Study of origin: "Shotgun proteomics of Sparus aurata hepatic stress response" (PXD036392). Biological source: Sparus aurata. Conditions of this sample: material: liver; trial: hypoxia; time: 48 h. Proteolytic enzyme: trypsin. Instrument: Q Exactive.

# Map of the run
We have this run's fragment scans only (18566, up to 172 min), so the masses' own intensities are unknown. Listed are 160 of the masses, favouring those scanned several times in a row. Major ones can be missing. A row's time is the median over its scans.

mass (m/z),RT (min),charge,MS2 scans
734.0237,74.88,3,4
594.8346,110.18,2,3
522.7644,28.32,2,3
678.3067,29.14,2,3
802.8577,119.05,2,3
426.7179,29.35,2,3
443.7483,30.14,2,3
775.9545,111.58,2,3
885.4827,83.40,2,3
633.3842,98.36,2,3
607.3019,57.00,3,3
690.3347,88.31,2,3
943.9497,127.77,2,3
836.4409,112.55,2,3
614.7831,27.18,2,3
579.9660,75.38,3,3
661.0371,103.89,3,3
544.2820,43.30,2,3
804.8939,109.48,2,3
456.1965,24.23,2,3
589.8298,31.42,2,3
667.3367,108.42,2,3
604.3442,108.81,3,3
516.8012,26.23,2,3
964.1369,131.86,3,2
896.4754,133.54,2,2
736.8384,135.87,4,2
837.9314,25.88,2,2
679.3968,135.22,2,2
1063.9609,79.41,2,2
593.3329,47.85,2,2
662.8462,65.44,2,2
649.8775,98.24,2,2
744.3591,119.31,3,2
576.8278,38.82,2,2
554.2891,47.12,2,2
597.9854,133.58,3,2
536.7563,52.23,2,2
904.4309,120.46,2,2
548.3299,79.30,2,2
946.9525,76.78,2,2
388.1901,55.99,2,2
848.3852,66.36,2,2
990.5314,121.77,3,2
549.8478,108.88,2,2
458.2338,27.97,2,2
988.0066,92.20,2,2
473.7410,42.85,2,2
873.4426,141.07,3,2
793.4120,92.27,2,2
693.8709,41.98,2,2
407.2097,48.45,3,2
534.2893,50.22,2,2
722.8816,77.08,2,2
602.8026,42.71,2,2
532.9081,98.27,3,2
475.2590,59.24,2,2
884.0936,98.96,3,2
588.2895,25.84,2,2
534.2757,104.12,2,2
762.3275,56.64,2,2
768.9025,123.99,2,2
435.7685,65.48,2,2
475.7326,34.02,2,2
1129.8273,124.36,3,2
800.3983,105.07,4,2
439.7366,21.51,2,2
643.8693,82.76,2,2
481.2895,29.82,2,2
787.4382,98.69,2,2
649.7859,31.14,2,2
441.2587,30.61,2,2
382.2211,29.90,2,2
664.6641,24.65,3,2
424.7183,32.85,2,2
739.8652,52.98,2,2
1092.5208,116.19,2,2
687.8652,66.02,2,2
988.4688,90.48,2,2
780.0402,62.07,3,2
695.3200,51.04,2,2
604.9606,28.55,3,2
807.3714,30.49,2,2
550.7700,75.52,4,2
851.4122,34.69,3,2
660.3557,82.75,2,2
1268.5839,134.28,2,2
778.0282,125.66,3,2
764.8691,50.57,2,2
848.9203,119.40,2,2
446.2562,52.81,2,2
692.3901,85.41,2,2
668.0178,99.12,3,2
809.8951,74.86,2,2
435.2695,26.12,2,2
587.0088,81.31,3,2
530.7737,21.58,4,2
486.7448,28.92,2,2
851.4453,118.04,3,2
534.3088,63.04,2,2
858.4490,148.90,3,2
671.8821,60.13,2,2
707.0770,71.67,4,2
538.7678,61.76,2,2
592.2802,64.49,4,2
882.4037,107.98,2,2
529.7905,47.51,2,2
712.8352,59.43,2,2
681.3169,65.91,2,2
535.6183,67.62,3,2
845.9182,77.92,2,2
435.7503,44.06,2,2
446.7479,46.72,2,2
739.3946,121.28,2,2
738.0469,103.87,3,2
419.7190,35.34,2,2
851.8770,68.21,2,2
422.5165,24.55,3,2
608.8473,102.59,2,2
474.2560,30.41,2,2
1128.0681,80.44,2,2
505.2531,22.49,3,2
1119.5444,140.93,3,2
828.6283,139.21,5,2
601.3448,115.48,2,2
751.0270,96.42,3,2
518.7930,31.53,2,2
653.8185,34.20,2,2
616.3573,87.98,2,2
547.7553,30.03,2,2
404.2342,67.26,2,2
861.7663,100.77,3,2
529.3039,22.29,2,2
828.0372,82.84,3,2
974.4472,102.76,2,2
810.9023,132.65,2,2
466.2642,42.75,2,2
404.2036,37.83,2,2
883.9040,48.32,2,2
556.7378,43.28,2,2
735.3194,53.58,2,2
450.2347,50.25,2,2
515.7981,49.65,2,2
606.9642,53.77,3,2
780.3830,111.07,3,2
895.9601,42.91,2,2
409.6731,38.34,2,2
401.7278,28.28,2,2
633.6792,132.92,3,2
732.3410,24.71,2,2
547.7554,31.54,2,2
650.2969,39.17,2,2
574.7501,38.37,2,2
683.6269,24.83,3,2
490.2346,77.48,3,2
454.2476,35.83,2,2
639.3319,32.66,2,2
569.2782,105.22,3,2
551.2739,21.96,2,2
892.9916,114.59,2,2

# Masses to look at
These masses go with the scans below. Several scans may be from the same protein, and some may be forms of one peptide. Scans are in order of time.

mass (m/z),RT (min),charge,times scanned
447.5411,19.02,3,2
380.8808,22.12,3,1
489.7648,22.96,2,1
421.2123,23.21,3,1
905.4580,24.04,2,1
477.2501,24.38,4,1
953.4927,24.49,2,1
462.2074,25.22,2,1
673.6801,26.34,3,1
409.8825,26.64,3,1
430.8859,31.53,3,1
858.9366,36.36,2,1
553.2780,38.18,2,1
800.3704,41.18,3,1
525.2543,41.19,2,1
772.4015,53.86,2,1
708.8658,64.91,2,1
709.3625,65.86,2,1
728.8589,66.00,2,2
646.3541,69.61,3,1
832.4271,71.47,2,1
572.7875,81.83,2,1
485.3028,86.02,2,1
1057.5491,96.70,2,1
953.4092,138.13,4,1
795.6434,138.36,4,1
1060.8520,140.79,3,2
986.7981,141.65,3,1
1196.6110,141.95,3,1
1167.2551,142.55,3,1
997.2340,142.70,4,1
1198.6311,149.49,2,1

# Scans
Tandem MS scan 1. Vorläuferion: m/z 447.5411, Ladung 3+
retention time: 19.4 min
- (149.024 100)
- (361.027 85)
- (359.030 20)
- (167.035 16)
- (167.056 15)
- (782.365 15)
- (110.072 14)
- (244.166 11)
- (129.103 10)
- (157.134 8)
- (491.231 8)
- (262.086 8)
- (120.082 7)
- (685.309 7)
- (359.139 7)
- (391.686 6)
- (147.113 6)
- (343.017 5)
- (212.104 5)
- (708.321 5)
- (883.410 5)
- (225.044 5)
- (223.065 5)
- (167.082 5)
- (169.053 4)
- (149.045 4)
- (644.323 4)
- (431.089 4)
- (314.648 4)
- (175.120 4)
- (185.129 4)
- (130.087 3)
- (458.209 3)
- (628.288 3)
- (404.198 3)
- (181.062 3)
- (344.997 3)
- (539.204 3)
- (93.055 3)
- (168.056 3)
Sequence: PNM[Oxidation]VTPGHSC[Carbamidomethyl]PK, very strong, 99%
From: Fructose-bisphosphate aldolase B (aldob, P53447)
Fragment annotation: 110.072 = imm. H, 129.103 = y1-18, 130.087 = y1-17, 147.113 = y1, 212.104 = b2, 244.166 = y2, 314.648 = y5^2, 359.139 = b3, 391.686 = y7^2, 404.198 = y3, 458.209 = b4, 491.231 = y4, 539.204 = PGHSC[Carbamidomethyl] internal, 628.288 = y5, 685.309 = y6, 782.365 = y7, 883.410 = y8

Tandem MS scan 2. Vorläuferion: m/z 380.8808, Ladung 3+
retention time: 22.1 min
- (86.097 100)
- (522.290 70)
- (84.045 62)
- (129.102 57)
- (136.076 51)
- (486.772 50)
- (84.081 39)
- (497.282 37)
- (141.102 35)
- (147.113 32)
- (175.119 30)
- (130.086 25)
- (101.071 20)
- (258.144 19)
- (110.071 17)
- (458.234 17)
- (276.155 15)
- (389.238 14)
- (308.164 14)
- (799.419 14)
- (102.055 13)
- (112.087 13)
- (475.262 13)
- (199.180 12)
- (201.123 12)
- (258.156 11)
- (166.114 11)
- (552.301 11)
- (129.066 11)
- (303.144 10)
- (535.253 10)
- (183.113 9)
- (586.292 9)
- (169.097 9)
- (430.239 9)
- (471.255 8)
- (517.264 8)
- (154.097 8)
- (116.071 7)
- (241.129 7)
Sequence: PAGVYRPPGAR, moderate, 80%
From: Carnitine deficiency-associated gene expressed in ventricle 3 (CDV3, A0A671XH40), if the peptide is right
Fragment annotation: 112.087 = imm. R-17, 136.076 = imm. Y, 141.102 = a2, 169.097 = b2, 175.119 = y1, 486.772 = y9^2, 497.282 = y5, 522.290 = y10^2, 799.419 = y7-17

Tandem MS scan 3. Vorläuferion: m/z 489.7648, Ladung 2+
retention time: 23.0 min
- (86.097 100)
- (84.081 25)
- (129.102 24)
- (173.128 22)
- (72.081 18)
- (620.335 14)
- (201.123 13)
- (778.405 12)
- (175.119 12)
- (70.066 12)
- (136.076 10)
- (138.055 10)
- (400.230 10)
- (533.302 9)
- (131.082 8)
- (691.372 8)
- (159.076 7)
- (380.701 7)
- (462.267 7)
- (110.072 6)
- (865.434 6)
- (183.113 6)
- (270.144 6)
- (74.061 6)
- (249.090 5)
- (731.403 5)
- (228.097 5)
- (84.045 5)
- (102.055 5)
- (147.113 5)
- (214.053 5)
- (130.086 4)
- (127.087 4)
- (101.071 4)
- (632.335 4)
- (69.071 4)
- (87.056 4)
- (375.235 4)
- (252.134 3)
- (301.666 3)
Sequence: ISSASASSLR, very strong, 99%
From: Keratin 18b (LOC115584132, A0A671XAV3) (or a close relative)
Fragment annotation: 86.097 = imm. L/I, 131.082 = SA-28 internal, 159.076 = SA internal, 173.128 = a2, 175.119 = y1, 183.113 = b2-18, 201.123 = b2, 270.144 = b3-18, 301.666 = y6-18^2, 375.235 = y3, 380.701 = y8-18^2, 462.267 = y4, 533.302 = y5, 620.335 = y6, 691.372 = y7, 778.405 = y8, 865.434 = y9

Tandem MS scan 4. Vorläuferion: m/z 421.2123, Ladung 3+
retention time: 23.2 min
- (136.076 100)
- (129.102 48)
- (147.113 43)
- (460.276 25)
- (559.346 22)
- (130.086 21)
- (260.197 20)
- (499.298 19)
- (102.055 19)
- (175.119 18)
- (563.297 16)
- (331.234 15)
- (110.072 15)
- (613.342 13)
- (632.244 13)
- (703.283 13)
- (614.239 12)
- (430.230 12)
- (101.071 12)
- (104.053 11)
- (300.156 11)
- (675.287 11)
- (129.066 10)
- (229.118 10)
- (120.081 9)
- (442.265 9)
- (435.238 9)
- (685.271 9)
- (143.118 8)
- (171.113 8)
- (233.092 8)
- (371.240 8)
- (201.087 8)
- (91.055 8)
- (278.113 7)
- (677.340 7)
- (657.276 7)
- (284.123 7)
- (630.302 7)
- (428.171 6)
Sequence: ERC[Carbamidomethyl]EGAVEALK, very strong, 99%
From: Vigilin (HDLBP, A0A671VJ82)
Fragment annotation: 102.055 = a1, 129.102 = y1-18, 130.086 = y1-17, 147.113 = y1, 260.197 = y2, 300.156 = AVE internal, 331.234 = y3, 428.171 = b3-18, 442.265 = y4-18, 460.276 = y4, 559.346 = y5, 614.239 = b5-18, 632.244 = b5, 675.287 = a6, 685.271 = b6-18, 703.283 = b6

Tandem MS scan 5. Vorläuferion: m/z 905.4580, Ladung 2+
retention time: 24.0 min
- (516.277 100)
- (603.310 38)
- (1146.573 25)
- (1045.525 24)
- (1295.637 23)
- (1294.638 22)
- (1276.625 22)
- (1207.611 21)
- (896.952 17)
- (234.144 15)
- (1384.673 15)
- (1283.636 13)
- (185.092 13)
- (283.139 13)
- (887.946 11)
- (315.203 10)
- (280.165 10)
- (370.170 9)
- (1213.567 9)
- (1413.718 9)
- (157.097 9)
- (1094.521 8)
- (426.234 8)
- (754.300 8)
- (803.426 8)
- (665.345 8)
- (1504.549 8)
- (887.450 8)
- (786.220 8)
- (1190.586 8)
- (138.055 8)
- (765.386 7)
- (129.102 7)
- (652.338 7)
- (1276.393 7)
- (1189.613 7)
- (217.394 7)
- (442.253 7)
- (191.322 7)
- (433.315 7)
Sequence: no reliable match

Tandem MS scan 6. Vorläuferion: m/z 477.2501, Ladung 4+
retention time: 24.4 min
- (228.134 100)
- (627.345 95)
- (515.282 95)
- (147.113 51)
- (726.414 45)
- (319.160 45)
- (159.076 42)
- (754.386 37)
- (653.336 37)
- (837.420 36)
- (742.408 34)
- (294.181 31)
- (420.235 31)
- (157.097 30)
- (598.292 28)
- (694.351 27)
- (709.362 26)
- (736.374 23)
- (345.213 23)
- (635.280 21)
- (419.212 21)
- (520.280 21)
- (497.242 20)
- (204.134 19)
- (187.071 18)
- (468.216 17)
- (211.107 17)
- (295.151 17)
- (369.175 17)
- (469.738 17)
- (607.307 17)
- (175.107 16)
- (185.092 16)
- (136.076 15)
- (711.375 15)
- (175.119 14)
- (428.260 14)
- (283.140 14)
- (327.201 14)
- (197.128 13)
Sequence: GVQRPDTLTTGAGHPVGDK, very strong, 99%
From: Catalase (CAT, M9P0A8)
Fragment annotation: 147.113 = y1, 157.097 = b2, 319.160 = y3, 369.175 = PVGD internal, 419.212 = y9^2, 469.738 = y10^2, 497.242 = QRPD internal, 515.282 = y5, 653.336 = b6, 709.362 = y7, 736.374 = b7-18, 754.386 = b7, 837.420 = y9

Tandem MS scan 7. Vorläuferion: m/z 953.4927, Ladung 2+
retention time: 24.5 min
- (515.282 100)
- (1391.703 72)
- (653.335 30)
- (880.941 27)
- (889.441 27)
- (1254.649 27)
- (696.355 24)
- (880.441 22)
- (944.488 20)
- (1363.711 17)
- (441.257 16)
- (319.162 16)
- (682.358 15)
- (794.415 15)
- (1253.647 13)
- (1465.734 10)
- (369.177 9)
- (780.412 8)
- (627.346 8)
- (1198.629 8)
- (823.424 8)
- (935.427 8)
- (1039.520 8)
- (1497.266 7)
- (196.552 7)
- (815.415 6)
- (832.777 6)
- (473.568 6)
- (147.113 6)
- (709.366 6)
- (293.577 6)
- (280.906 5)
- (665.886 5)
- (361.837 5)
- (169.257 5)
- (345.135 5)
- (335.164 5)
Same neutral mass as scan 6, in a different charge state and at about the same time. The peaks in common include that scan's b6, y1, y3, y5 and y7.
Sequence: GVQRPDTLTTGAGHPVGDK, very strong, 99%
From: Catalase (CAT, M9P0A8)
Fragment annotation: 147.113 = y1, 319.162 = y3, 369.177 = PVGD internal, 441.257 = b4, 515.282 = y5, 653.335 = b6, 696.355 = b14^2, 709.366 = y7, 794.415 = b16^2, 880.441 = b18^2, 880.941 = b18^2 13C, 944.488 = precursor-18^2, 1039.520 = y11, 1253.647 = y13, 1254.649 = b13, 1363.711 = a14, 1391.703 = b14, 1465.734 = y15

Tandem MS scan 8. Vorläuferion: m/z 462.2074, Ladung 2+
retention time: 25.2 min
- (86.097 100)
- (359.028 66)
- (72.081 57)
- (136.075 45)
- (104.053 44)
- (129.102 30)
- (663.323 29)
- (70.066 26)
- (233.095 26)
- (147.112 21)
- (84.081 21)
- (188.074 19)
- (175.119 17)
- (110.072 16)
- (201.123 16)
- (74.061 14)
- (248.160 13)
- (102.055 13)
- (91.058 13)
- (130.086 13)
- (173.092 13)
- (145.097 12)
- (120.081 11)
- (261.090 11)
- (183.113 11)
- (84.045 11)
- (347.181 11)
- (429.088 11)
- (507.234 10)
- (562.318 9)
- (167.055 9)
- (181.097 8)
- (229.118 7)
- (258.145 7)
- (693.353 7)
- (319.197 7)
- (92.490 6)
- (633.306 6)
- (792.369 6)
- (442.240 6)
Sequence: MEGVNSMR, very strong, 98%
From: Aldehyde dehydrogenase (aldh3a2b, A0A671W9Z7)
Fragment annotation: 72.081 = imm. V, 84.045 = imm. E-18, 102.055 = imm. E, 104.053 = imm. M, 175.119 = y1, 233.095 = a2, 261.090 = b2, 507.234 = y4, 663.323 = y6, 792.369 = y7

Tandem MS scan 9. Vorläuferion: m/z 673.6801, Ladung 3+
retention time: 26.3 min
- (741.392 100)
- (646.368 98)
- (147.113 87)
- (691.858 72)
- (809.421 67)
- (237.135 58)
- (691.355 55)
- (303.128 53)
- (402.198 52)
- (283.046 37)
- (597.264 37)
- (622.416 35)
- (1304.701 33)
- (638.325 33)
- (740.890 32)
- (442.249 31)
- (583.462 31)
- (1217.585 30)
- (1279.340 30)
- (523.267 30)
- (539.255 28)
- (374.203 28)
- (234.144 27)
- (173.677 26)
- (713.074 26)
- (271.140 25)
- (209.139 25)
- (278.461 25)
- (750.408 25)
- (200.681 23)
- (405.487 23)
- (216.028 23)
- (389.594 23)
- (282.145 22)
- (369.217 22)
Sequence: STNVHVYSRPGASAISASSK, strong, 90%
From: Catalase (CAT, M9P0A8)
Fragment annotation: 147.113 = y1, 234.144 = y2, 303.128 = b3, 374.203 = y4-18, 402.198 = b4, 539.255 = b5, 638.325 = b6, 691.355 = y14^2, 691.858 = y14^2 13C, 740.890 = y15^2, 809.421 = y16^2

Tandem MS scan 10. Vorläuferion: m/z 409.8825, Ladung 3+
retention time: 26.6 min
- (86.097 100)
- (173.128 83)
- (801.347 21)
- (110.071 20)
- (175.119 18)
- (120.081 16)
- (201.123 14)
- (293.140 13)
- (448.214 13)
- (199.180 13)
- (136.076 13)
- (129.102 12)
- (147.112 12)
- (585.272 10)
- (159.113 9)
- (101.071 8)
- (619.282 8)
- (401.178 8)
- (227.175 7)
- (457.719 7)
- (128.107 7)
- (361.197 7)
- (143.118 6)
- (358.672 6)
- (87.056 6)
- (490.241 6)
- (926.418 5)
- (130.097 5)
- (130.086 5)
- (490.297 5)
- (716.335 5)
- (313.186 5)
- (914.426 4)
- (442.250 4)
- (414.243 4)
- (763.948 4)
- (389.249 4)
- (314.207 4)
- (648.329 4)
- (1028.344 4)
Sequence: SIIISEHGTDR, very strong, 99%
From: Inositol-1-monophosphatase (LOC115570187, A0A671WEN1)
Fragment annotation: 86.097 = imm. L/I, 110.071 = imm. H, 173.128 = a2, 175.119 = y1, 199.180 = II-28 internal, 201.123 = b2, 227.175 = II internal, 293.140 = y5^2, 314.207 = b3, 401.178 = y7^2, 448.214 = y4, 457.719 = y8^2, 585.272 = y5, 801.347 = y7, 914.426 = y8

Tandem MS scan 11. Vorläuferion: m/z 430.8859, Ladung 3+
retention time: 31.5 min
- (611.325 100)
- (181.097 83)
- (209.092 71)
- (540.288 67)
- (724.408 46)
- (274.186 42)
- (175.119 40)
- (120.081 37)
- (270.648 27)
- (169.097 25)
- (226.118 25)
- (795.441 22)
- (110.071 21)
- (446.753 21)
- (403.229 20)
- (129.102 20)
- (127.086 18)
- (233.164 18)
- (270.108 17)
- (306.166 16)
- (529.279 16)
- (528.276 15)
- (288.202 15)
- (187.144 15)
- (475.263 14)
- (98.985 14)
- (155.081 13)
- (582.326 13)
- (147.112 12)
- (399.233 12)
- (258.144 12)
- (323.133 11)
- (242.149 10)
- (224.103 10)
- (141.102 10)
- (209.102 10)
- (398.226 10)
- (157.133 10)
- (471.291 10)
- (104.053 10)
Sequence: EPDGPALAHEVR, very strong, 99%
From: Methanethiol oxidase (SELENBP1, A0A671U4Y0)
Fragment annotation: 110.071 = imm. H, 127.086 = GP-28 internal, 141.102 = PA-28 internal, 155.081 = GP internal, 169.097 = PA internal, 175.119 = y1, 209.092 = b2-18, 209.102 = AH internal, 226.118 = GPA internal, 270.108 = PDG internal, 270.648 = y4^2, 274.186 = y2, 306.166 = y5^2, 398.226 = y7^2, 403.229 = y3, 446.753 = y8^2, 475.263 = y9^2, 540.288 = y4, 611.325 = y5, 724.408 = y6, 795.441 = y7

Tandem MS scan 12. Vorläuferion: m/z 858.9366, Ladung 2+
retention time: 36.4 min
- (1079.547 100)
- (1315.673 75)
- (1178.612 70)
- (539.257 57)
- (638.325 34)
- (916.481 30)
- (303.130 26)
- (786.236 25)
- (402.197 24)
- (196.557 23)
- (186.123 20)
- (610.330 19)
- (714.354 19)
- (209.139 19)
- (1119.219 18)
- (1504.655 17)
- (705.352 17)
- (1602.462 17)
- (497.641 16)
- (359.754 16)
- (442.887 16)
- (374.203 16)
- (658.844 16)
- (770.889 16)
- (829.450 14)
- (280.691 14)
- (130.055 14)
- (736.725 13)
Against scan 9, this peptide measures about 302.16 Da lighter. Shared peaks include scan 9's b3, b4, b5 and b6.
Sequence: STNVHVYSRPGASAISA, very strong, 99%
From: Catalase (CAT, M9P0A8)
Fragment annotation: 303.130 = b3, 374.203 = a4, 402.197 = b4, 539.257 = b5, 610.330 = a6, 638.325 = b6, 705.352 = b14-18^2, 714.354 = b14^2, 770.889 = b15^2, 829.450 = y9, 916.481 = y10, 1079.547 = y11, 1178.612 = y12, 1315.673 = y13

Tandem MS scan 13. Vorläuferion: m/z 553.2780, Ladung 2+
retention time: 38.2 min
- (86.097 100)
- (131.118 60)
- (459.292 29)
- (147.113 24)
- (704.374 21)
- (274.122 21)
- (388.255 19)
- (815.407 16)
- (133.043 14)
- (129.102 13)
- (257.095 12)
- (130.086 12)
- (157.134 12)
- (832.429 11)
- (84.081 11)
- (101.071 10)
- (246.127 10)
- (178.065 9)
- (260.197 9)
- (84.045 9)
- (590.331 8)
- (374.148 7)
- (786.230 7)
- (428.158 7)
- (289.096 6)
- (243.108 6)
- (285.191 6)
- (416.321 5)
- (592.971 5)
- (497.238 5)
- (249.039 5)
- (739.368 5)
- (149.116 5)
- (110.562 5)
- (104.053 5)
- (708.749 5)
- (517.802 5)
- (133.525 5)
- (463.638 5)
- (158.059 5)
Sequence: LC[Carbamidomethyl]QNMAGALK, very strong, 99%
From: Catalase (CAT, M9P0A8)
Fragment annotation: 84.045 = imm. Q-17, 84.081 = imm. K-17, 86.097 = imm. L/I, 101.071 = imm. Q, 104.053 = imm. M, 129.102 = y1-18, 130.086 = y1-17, 133.043 = imm. C(cam), 147.113 = y1, 243.108 = QN internal, 246.127 = a2, 260.197 = y2, 274.122 = b2, 289.096 = C[Carbamidomethyl]Q internal, 374.148 = QNM internal, 388.255 = y4, 459.292 = y5, 590.331 = y6, 704.374 = y7, 815.407 = y8-17, 832.429 = y8

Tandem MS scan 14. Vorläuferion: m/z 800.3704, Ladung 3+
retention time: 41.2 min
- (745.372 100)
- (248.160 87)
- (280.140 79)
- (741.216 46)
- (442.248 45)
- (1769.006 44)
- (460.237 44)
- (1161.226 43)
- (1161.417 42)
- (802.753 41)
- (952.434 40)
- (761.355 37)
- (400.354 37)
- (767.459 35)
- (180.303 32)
Sequence: AAHYETGDHMVSLNQPTSPDTK, weak, 60%
From: a variant or close relative of Alpha-2-macroglobulin bait region domain-containing protein (LOC115568978, A0A671UBV1), if the peptide is right
Fragment annotation: 248.160 = y2, 280.140 = b3, 460.237 = y4, 745.372 = y7

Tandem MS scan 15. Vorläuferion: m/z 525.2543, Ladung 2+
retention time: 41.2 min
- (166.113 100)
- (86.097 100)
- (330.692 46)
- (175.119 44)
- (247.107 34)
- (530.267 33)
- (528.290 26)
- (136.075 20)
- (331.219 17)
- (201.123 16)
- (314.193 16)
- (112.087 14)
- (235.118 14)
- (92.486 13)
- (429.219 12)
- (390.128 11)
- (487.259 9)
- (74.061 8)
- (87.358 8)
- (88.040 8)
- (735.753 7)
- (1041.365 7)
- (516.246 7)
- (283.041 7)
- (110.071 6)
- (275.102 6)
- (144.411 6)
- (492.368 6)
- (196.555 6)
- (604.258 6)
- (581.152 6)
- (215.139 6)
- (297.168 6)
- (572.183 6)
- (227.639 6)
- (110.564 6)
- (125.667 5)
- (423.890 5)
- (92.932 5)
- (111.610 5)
Sequence: [Gln->pyro-Glu]-QYDITDRR, very strong, 98%
From: Methanethiol oxidase (SELENBP1, A0A671U4Y0)
Fragment annotation: 74.061 = imm. T, 86.097 = imm. L/I, 88.040 = imm. D, 112.087 = imm. R-17, 136.075 = imm. Y, 175.119 = y1, 215.139 = IT internal, 247.107 = a2, 275.102 = b2, 314.193 = y2-17, 330.692 = y5^2, 331.219 = y2, 390.128 = b3, 429.219 = y3-17, 516.246 = precursor-18^2, 530.267 = y4-17, 604.258 = b5

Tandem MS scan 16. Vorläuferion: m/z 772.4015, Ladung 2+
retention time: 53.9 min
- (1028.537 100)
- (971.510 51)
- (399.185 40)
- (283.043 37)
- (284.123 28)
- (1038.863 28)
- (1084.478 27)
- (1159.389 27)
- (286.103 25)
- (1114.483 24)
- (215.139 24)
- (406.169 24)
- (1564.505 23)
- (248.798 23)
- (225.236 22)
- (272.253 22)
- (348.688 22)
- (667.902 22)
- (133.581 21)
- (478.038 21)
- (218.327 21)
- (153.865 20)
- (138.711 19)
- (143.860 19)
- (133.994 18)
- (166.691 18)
Sequence: ITDSVGPTETSIAPR, weak, 60%
From: BMP2 inducible kinase (BMP2K, A0A671XHY5), if the peptide is right
Fragment annotation: 215.139 = b2, 399.185 = b4-18, 971.510 = y9, 1028.537 = y10

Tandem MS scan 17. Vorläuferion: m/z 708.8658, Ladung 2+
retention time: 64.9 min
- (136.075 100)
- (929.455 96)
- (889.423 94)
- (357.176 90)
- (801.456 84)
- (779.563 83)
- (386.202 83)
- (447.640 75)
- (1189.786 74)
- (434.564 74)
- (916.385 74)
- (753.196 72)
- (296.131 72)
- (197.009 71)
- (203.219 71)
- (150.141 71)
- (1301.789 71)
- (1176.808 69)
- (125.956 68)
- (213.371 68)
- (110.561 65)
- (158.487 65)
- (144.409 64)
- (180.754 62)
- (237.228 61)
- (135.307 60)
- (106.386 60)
Sequence: QDLQMVQASIQR, weak, 40%
From: ATPase H+ transporting V1 subunit E1b (atp6v1e1b, A0A671VX59), if the peptide is right
Fragment annotation: 357.176 = b3, 801.456 = y7

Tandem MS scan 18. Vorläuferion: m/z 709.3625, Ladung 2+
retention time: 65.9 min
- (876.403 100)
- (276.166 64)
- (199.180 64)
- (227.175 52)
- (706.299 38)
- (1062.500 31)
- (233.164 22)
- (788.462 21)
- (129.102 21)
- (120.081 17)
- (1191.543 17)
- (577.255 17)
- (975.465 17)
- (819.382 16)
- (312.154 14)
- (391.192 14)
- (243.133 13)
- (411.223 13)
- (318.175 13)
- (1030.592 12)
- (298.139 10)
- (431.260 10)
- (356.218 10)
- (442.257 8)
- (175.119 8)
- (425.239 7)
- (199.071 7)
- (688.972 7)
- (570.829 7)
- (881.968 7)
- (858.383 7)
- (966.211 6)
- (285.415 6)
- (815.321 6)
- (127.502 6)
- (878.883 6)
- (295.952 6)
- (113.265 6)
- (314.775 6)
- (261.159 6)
Sequence: ILESVGIEADDTR, very strong, 99%
From: Large ribosomal subunit protein P2 (LOC115579752, A0A671TSZ7)
Fragment annotation: 175.119 = y1, 199.180 = a2, 227.175 = b2, 243.133 = LE internal, 276.166 = y2, 356.218 = b3, 391.192 = y3, 425.239 = b4-18, 577.255 = y5, 706.299 = y6, 819.382 = y7, 876.403 = y8, 975.465 = y9, 1062.500 = y10, 1191.543 = y11

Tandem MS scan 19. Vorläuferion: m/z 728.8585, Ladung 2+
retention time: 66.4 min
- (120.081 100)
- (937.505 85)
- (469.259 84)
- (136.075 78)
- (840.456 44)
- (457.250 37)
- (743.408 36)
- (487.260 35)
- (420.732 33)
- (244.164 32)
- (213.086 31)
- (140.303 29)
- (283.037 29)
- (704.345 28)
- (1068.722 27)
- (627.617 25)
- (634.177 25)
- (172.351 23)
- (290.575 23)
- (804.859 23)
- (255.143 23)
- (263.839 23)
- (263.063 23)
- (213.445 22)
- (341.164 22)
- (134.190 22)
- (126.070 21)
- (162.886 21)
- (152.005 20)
Sequence: GSYPDPPPSAPFPK, strong, 90%
From: Galactocerebrosidase (GALC, A0A671XEL4)
Fragment annotation: 120.081 = imm. F, 136.075 = imm. Y, 213.086 = PD internal, 244.164 = y2, 420.732 = y8^2, 469.259 = y9^2, 743.408 = y7, 840.456 = y8, 937.505 = y9

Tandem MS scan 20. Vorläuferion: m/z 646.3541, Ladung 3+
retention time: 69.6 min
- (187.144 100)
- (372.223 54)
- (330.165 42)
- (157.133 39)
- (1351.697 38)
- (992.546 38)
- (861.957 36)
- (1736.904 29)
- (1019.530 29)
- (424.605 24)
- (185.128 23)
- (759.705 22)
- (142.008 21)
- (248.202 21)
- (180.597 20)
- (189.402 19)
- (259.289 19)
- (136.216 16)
Sequence: TLDLQQIRPDVGTQPQK, weak, 60%
From: Formiminotransferase cyclodeaminase N-terminal like 1 (ftcdnl1, A0A671V7N3), if the peptide is right
Fragment annotation: 187.144 = a2, 330.165 = b3, 372.223 = y3, 861.957 = y15^2

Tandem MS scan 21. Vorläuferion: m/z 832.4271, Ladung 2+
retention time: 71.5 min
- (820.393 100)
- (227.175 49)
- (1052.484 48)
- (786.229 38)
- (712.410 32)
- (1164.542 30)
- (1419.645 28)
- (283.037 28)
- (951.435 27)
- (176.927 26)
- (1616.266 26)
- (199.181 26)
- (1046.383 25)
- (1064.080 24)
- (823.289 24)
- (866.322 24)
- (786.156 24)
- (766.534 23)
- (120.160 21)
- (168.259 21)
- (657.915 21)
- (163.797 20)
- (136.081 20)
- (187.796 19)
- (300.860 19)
Sequence: ILASVQTMPQDAAYR, strong, 90%
From: NADH dehydrogenase [ubiquinone] 1 alpha subcomplex subunit 5 (NDUFA5, A0A0F6MX66)
Fragment annotation: 199.181 = a2, 227.175 = b2, 820.393 = y7, 951.435 = y8, 1052.484 = y9, 1419.645 = y13-18

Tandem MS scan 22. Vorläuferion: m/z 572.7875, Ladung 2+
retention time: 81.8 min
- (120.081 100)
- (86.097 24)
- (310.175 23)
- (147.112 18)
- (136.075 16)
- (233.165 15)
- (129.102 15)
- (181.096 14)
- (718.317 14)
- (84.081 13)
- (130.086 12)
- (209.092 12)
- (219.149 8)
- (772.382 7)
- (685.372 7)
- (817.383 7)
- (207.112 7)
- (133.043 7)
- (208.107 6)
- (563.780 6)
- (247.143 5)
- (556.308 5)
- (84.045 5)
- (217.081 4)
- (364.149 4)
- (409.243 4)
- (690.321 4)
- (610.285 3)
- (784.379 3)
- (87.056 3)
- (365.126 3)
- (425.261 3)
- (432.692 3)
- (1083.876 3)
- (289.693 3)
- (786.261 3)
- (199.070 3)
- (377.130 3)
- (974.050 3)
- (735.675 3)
Sequence: QPFSEFVYK, very strong, 99%
From: Dihydropyrimidinase (DPYS, A0A671VFD2)
Fragment annotation: 84.045 = imm. E-18, 84.081 = imm. K-17, 120.081 = imm. F, 129.102 = y1-18, 130.086 = y1-17, 136.075 = imm. Y, 147.112 = y1, 199.070 = SE-18 internal, 208.107 = b2-18, 209.092 = b2-17, 217.081 = SE internal, 219.149 = FV-28 internal, 247.143 = FV internal, 310.175 = y2, 364.149 = FSE internal, 409.243 = y3, 556.308 = y4, 563.780 = precursor-18^2, 718.317 = b6-18, 772.382 = y6, 817.383 = b7-18

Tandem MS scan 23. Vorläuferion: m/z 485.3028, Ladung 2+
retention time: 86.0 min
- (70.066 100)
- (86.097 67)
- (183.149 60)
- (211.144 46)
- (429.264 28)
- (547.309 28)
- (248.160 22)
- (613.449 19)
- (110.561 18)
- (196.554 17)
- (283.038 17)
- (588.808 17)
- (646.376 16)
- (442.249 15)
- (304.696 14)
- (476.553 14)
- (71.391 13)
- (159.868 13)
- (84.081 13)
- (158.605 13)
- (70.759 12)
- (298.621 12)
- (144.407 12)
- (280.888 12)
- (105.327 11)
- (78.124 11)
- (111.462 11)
Sequence: IPLVADLTK, very strong, 99%
From: Peroxiredoxin-1 (prdx2, A0A671XQC7)
Fragment annotation: 70.066 = imm. P, 84.081 = imm. K-17, 86.097 = imm. L/I, 183.149 = a2, 211.144 = b2, 248.160 = y2, 547.309 = y5, 646.376 = y6

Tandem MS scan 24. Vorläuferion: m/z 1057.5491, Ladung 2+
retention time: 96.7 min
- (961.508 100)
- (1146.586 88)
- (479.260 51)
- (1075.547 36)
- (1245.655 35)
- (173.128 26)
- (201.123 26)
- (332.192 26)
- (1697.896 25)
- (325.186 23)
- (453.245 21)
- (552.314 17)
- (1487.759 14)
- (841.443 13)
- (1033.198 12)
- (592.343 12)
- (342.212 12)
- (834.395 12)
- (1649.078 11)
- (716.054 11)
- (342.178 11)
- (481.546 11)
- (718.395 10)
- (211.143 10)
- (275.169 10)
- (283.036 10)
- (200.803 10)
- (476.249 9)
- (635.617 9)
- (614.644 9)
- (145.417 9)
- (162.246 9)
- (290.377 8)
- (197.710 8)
Sequence: TVSEPLNQVANPNSAIFGGAK, very strong, 99%
From: Eukaryotic translation initiation factor 4H (EIF4H, A0A671TVN6)
Fragment annotation: 173.128 = a2, 201.123 = b2, 211.143 = PL internal, 275.169 = y3, 325.186 = PLN internal, 332.192 = y4, 342.178 = NQV internal, 453.245 = PLNQ internal, 479.260 = y5, 552.314 = PLNQV internal, 592.343 = y6, 961.508 = y10, 1075.547 = y11, 1146.586 = y12, 1245.655 = y13, 1487.759 = y15, 1697.896 = y17

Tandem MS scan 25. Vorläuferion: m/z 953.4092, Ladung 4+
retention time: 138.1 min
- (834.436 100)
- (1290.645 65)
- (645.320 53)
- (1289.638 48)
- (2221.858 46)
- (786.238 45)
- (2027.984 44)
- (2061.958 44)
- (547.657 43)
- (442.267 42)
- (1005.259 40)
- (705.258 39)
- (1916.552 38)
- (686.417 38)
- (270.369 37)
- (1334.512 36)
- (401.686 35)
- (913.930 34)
Sequence: DGPMC[Carbamidomethyl]MFDNQGGAPNYYPNSFSAPETQPQFVESK, weak, 60%
From: Catalase (CAT, M9P0A8), if the peptide is right
Fragment annotation: 645.320 = y11^2, 834.436 = y7, 1289.638 = y11, 1290.645 = y11 13C

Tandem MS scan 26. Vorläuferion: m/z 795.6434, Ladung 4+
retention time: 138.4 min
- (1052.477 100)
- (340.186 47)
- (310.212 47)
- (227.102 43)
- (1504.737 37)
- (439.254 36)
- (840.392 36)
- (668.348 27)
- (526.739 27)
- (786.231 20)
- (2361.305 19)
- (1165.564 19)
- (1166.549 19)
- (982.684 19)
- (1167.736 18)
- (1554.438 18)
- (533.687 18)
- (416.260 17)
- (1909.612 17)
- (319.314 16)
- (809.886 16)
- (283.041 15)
Sequence: YASIC[Carbamidomethyl]QMNGLVPIVEPEILPDGDHDLQR, weak, 60%
From: Fructose-bisphosphate aldolase B (aldob, P53447), if the peptide is right
Fragment annotation: 227.102 = EP internal, 310.212 = LVP internal, 340.186 = PEI internal, 416.260 = y3, 439.254 = PIVE internal, 526.739 = y9^2, 668.348 = y5, 840.392 = y7, 1052.477 = y9, 1165.564 = y10, 1504.737 = y13

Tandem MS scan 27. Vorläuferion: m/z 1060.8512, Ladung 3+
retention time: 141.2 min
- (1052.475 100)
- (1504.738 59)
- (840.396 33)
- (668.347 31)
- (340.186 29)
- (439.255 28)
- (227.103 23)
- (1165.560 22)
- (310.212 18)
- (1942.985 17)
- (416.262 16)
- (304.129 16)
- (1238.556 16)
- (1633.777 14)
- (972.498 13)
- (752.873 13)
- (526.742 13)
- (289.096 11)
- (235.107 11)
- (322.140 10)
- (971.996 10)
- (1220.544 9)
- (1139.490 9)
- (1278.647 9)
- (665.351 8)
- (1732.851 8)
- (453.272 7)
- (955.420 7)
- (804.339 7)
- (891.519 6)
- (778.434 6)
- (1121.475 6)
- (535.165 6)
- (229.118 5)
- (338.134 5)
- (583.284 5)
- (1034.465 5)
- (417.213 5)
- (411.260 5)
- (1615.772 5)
Sequence: YASIC[Carbamidomethyl]QMN[Deamidated]GLVPIVEPEILPDGDHDLQR, strong, 90%
From: Fructose-bisphosphate aldolase B (aldob, P53447)
Fragment annotation: 227.103 = EP internal, 229.118 = VE internal, 235.107 = b2, 289.096 = C[Carbamidomethyl]Q internal, 304.129 = b3-18, 310.212 = LVP internal, 322.140 = b3, 340.186 = PEI internal, 416.262 = y3, 417.213 = b4-18, 439.255 = PIVE internal, 453.272 = PEIL internal, 526.742 = y9^2, 535.165 = C[Carbamidomethyl]QMN[Deamidated] internal, 583.284 = y10^2, 665.351 = PIVEPE internal, 668.347 = y5, 752.873 = y13^2, 840.396 = y7, 955.420 = y8, 971.996 = y17^2, 972.498 = y17^2 13C, 1034.465 = y9-18, 1052.475 = y9, 1121.475 = b10-18, 1139.490 = b10, 1165.560 = y10, 1220.544 = b11-18, 1238.556 = b11, 1278.647 = y11, 1504.738 = y13, 1615.772 = y14-18, 1633.777 = y14, 1732.851 = y15, 1942.985 = y17

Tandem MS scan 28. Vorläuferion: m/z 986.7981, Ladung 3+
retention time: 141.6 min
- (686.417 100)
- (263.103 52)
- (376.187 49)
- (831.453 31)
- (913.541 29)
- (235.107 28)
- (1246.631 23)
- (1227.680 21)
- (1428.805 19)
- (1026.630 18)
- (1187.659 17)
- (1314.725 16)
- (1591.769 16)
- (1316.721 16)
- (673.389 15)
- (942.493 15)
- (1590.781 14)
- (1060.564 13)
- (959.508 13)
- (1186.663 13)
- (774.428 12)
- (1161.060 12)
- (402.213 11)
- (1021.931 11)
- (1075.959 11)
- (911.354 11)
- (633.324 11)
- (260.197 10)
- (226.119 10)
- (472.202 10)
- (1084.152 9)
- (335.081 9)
Sequence: DFIVPSGTEC[Carbamidomethyl]YVTGWGETQGTGGEGILK, strong, 90%
From: Plasminogen (PLG, A0A671V3J7)
Fragment annotation: 235.107 = a2, 260.197 = y2, 263.103 = b2, 376.187 = b3, 472.202 = PSGTE internal, 673.389 = y7, 774.428 = y8, 831.453 = y9, 942.493 = y10-17, 959.508 = y10, 1060.564 = y11, 1246.631 = y13, 1590.781 = y16

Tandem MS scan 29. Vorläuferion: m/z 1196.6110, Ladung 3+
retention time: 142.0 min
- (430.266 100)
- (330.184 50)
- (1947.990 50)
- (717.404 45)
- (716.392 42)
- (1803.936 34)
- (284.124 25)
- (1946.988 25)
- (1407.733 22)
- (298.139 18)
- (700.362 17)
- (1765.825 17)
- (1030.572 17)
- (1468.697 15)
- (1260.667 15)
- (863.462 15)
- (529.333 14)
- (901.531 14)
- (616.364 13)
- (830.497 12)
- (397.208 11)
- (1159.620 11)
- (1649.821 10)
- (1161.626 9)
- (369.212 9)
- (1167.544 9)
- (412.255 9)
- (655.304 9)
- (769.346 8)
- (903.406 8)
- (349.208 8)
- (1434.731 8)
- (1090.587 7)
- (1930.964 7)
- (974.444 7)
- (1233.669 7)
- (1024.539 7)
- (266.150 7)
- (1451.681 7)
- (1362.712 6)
Sequence: no confident match

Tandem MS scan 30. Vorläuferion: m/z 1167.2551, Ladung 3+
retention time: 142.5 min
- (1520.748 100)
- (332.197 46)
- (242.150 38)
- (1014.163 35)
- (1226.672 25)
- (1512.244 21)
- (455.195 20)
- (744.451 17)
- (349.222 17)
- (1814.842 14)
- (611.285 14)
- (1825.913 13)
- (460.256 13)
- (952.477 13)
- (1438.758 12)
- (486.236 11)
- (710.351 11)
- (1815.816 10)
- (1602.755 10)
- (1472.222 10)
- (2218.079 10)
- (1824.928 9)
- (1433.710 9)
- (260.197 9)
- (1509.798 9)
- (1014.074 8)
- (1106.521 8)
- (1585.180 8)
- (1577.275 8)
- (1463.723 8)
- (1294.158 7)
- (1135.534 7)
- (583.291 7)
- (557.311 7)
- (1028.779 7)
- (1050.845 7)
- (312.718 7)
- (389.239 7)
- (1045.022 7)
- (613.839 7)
Sequence: AFLQPPMEGVVLETYGSGNAPDNRPDLLEELK, strong, 90%
From: asparaginase (ASPG, A0A671UXT4)
Fragment annotation: 242.150 = LQ internal, 260.197 = y2, 332.197 = b3, 389.239 = y3, 455.195 = PPME internal, 460.256 = b4, 557.311 = b5, 611.285 = PPMEGV internal, 613.839 = y10^2, 744.451 = y6, 1045.022 = y19^2, 1226.672 = y10, 1438.758 = y12, 1463.723 = y27-17^2, 1472.222 = y27^2, 1509.798 = y13, 1512.244 = y28-17^2, 1520.748 = y28^2, 1824.928 = y17, 2218.079 = y20

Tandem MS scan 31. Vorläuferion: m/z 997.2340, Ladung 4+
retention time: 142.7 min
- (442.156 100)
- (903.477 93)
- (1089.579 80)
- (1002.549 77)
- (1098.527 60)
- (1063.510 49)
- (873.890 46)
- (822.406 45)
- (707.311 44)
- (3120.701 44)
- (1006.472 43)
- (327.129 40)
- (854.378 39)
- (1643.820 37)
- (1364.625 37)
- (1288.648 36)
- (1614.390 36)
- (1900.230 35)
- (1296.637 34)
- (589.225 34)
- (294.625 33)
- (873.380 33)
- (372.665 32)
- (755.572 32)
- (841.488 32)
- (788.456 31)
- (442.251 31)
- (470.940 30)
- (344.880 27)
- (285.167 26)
Sequence: SGPNDHVFVYFTDHGAPGILAFPNDDLSVDDLQATIK, strong, 90%
From: Legumain (LGMN, A0A671XDK9)
Fragment annotation: 327.129 = PND internal, 442.156 = PNDD internal, 707.311 = b7, 788.456 = y7, 822.406 = y15^2, 854.378 = b8, 903.477 = y8, 1002.549 = y9, 1006.472 = b19^2, 1089.579 = y10, 1098.527 = b21^2, 1364.625 = b12, 1643.820 = y15

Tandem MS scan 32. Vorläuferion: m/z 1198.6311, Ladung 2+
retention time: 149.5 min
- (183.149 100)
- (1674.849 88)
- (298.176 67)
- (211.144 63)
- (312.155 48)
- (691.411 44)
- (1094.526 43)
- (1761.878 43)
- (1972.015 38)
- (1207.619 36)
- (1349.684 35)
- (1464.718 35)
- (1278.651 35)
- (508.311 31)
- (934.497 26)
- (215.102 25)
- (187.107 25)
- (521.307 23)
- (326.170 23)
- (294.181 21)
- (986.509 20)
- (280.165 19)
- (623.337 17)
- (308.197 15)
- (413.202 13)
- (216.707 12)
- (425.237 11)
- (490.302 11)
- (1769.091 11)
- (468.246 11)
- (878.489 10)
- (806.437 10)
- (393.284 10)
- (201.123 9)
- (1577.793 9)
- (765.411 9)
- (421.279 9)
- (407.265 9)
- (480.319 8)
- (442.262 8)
Sequence: DVPLPISPIDAALC[Carbamidomethyl]GADGINLFK, very strong, 99%
From: Hemopexin (hpxb, A0A671UBA2)
Fragment annotation: 183.149 = PL-28 internal, 187.107 = a2, 201.123 = IS internal, 211.144 = PL internal, 215.102 = b2, 280.165 = PIS-18 internal, 294.181 = y2, 298.176 = PIS internal, 308.197 = PLP internal, 312.155 = b3, 326.170 = PID internal, 407.265 = y3, 413.202 = SPID internal, 421.279 = PLPI internal, 425.237 = b4, 468.246 = PIDAA internal, 508.311 = PLPIS internal, 521.307 = y4, 623.337 = PISPID internal, 691.411 = y6, 806.437 = y7, 934.497 = y9, 986.509 = y19^2, 1094.526 = y10, 1207.619 = y11, 1278.651 = y12, 1349.684 = y13, 1464.718 = y14, 1577.793 = y15, 1674.849 = y16, 1761.878 = y17, 1972.015 = y19

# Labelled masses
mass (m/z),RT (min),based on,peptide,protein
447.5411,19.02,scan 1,PNM[Oxidation]VTPGHSC[Carbamidomethyl]PK,aldob
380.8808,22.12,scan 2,PAGVYRPPGAR (uncertain),"CDV3, if the peptide is right"
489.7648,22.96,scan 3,ISSASASSLR,Keratin 18b (A0A671XAV3) (or a close relative)
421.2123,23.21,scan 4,ERC[Carbamidomethyl]EGAVEALK,HDLBP
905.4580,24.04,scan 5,unlabelled,-
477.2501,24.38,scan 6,GVQRPDTLTTGAGHPVGDK,CAT
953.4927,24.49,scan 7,GVQRPDTLTTGAGHPVGDK,CAT
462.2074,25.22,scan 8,MEGVNSMR,aldh3a2b
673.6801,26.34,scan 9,STNVHVYSRPGASAISASSK,CAT
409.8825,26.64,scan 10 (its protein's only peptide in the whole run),SIIISEHGTDR,Inositol-1-monophosphatase (A0A671WEN1) (rests on one peptide)
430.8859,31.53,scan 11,EPDGPALAHEVR,SELENBP1
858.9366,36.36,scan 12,STNVHVYSRPGASAISA,CAT
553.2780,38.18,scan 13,LC[Carbamidomethyl]QNMAGALK,CAT
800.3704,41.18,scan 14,AAHYETGDHMVSLNQPTSPDTK (uncertain),"a variant or close relative of Alpha-2-macroglobulin bait region domain-containing protein (A0A671UBV1), if the peptide is right"
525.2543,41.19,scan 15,[Gln->pyro-Glu]-QYDITDRR,SELENBP1
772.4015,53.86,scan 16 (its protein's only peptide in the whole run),ITDSVGPTETSIAPR (uncertain),"BMP2K, if the peptide is right (rests on one peptide)"
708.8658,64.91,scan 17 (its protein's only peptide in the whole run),QDLQMVQASIQR (only a guess),"atp6v1e1b, if the peptide is right (rests on one peptide)"
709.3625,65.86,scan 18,ILESVGIEADDTR,Large ribosomal subunit protein P2 (A0A671TSZ7)
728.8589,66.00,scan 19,GSYPDPPPSAPFPK,GALC
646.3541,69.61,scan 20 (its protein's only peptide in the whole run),TLDLQQIRPDVGTQPQK (uncertain),"ftcdnl1, if the peptide is right (rests on one peptide)"
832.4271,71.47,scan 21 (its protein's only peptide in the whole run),ILASVQTMPQDAAYR,NDUFA5 (rests on one peptide)
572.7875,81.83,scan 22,QPFSEFVYK,DPYS
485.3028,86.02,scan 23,IPLVADLTK,prdx2
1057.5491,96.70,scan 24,TVSEPLNQVANPNSAIFGGAK,EIF4H
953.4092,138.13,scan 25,DGPMC[Carbamidomethyl]MFDNQGGAPNYYPNSFSAPETQPQFVESK (uncertain),"CAT, if the peptide is right"
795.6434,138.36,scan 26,YASIC[Carbamidomethyl]QMNGLVPIVEPEILPDGDHDLQR (uncertain),"aldob, if the peptide is right"
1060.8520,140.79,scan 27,YASIC[Carbamidomethyl]QMN[Deamidated]GLVPIVEPEILPDGDHDLQR,aldob
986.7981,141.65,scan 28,DFIVPSGTEC[Carbamidomethyl]YVTGWGETQGTGGEGILK,PLG
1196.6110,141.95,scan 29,unlabelled,-
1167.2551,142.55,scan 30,AFLQPPMEGVVLETYGSGNAPDNRPDLLEELK,ASPG
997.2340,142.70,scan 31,SGPNDHVFVYFTDHGAPGILAFPNDDLSVDDLQATIK,LGMN
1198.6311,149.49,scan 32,DVPLPISPIDAALC[Carbamidomethyl]GADGINLFK,hpxb

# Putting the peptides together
- Scans 1 and 27: 2 peptides of Fructose-bisphosphate aldolase B (aldob, P53447). These scans cover residues 174-201 and 231-242 of its 364 residues. Scan 26 may belong here too.
- Scans 6, 7, 9, 12 and 13: 4 peptides of Catalase (CAT, M9P0A8). These scans cover residues 20-38, 459-468 and 509-528 of its 529 residues. Scan 25 may belong here too.
- Scans 11 and 15: 2 peptides of Methanethiol oxidase (SELENBP1, A0A671U4Y0). These scans cover residues 322-329 and 437-448 of its 460 residues.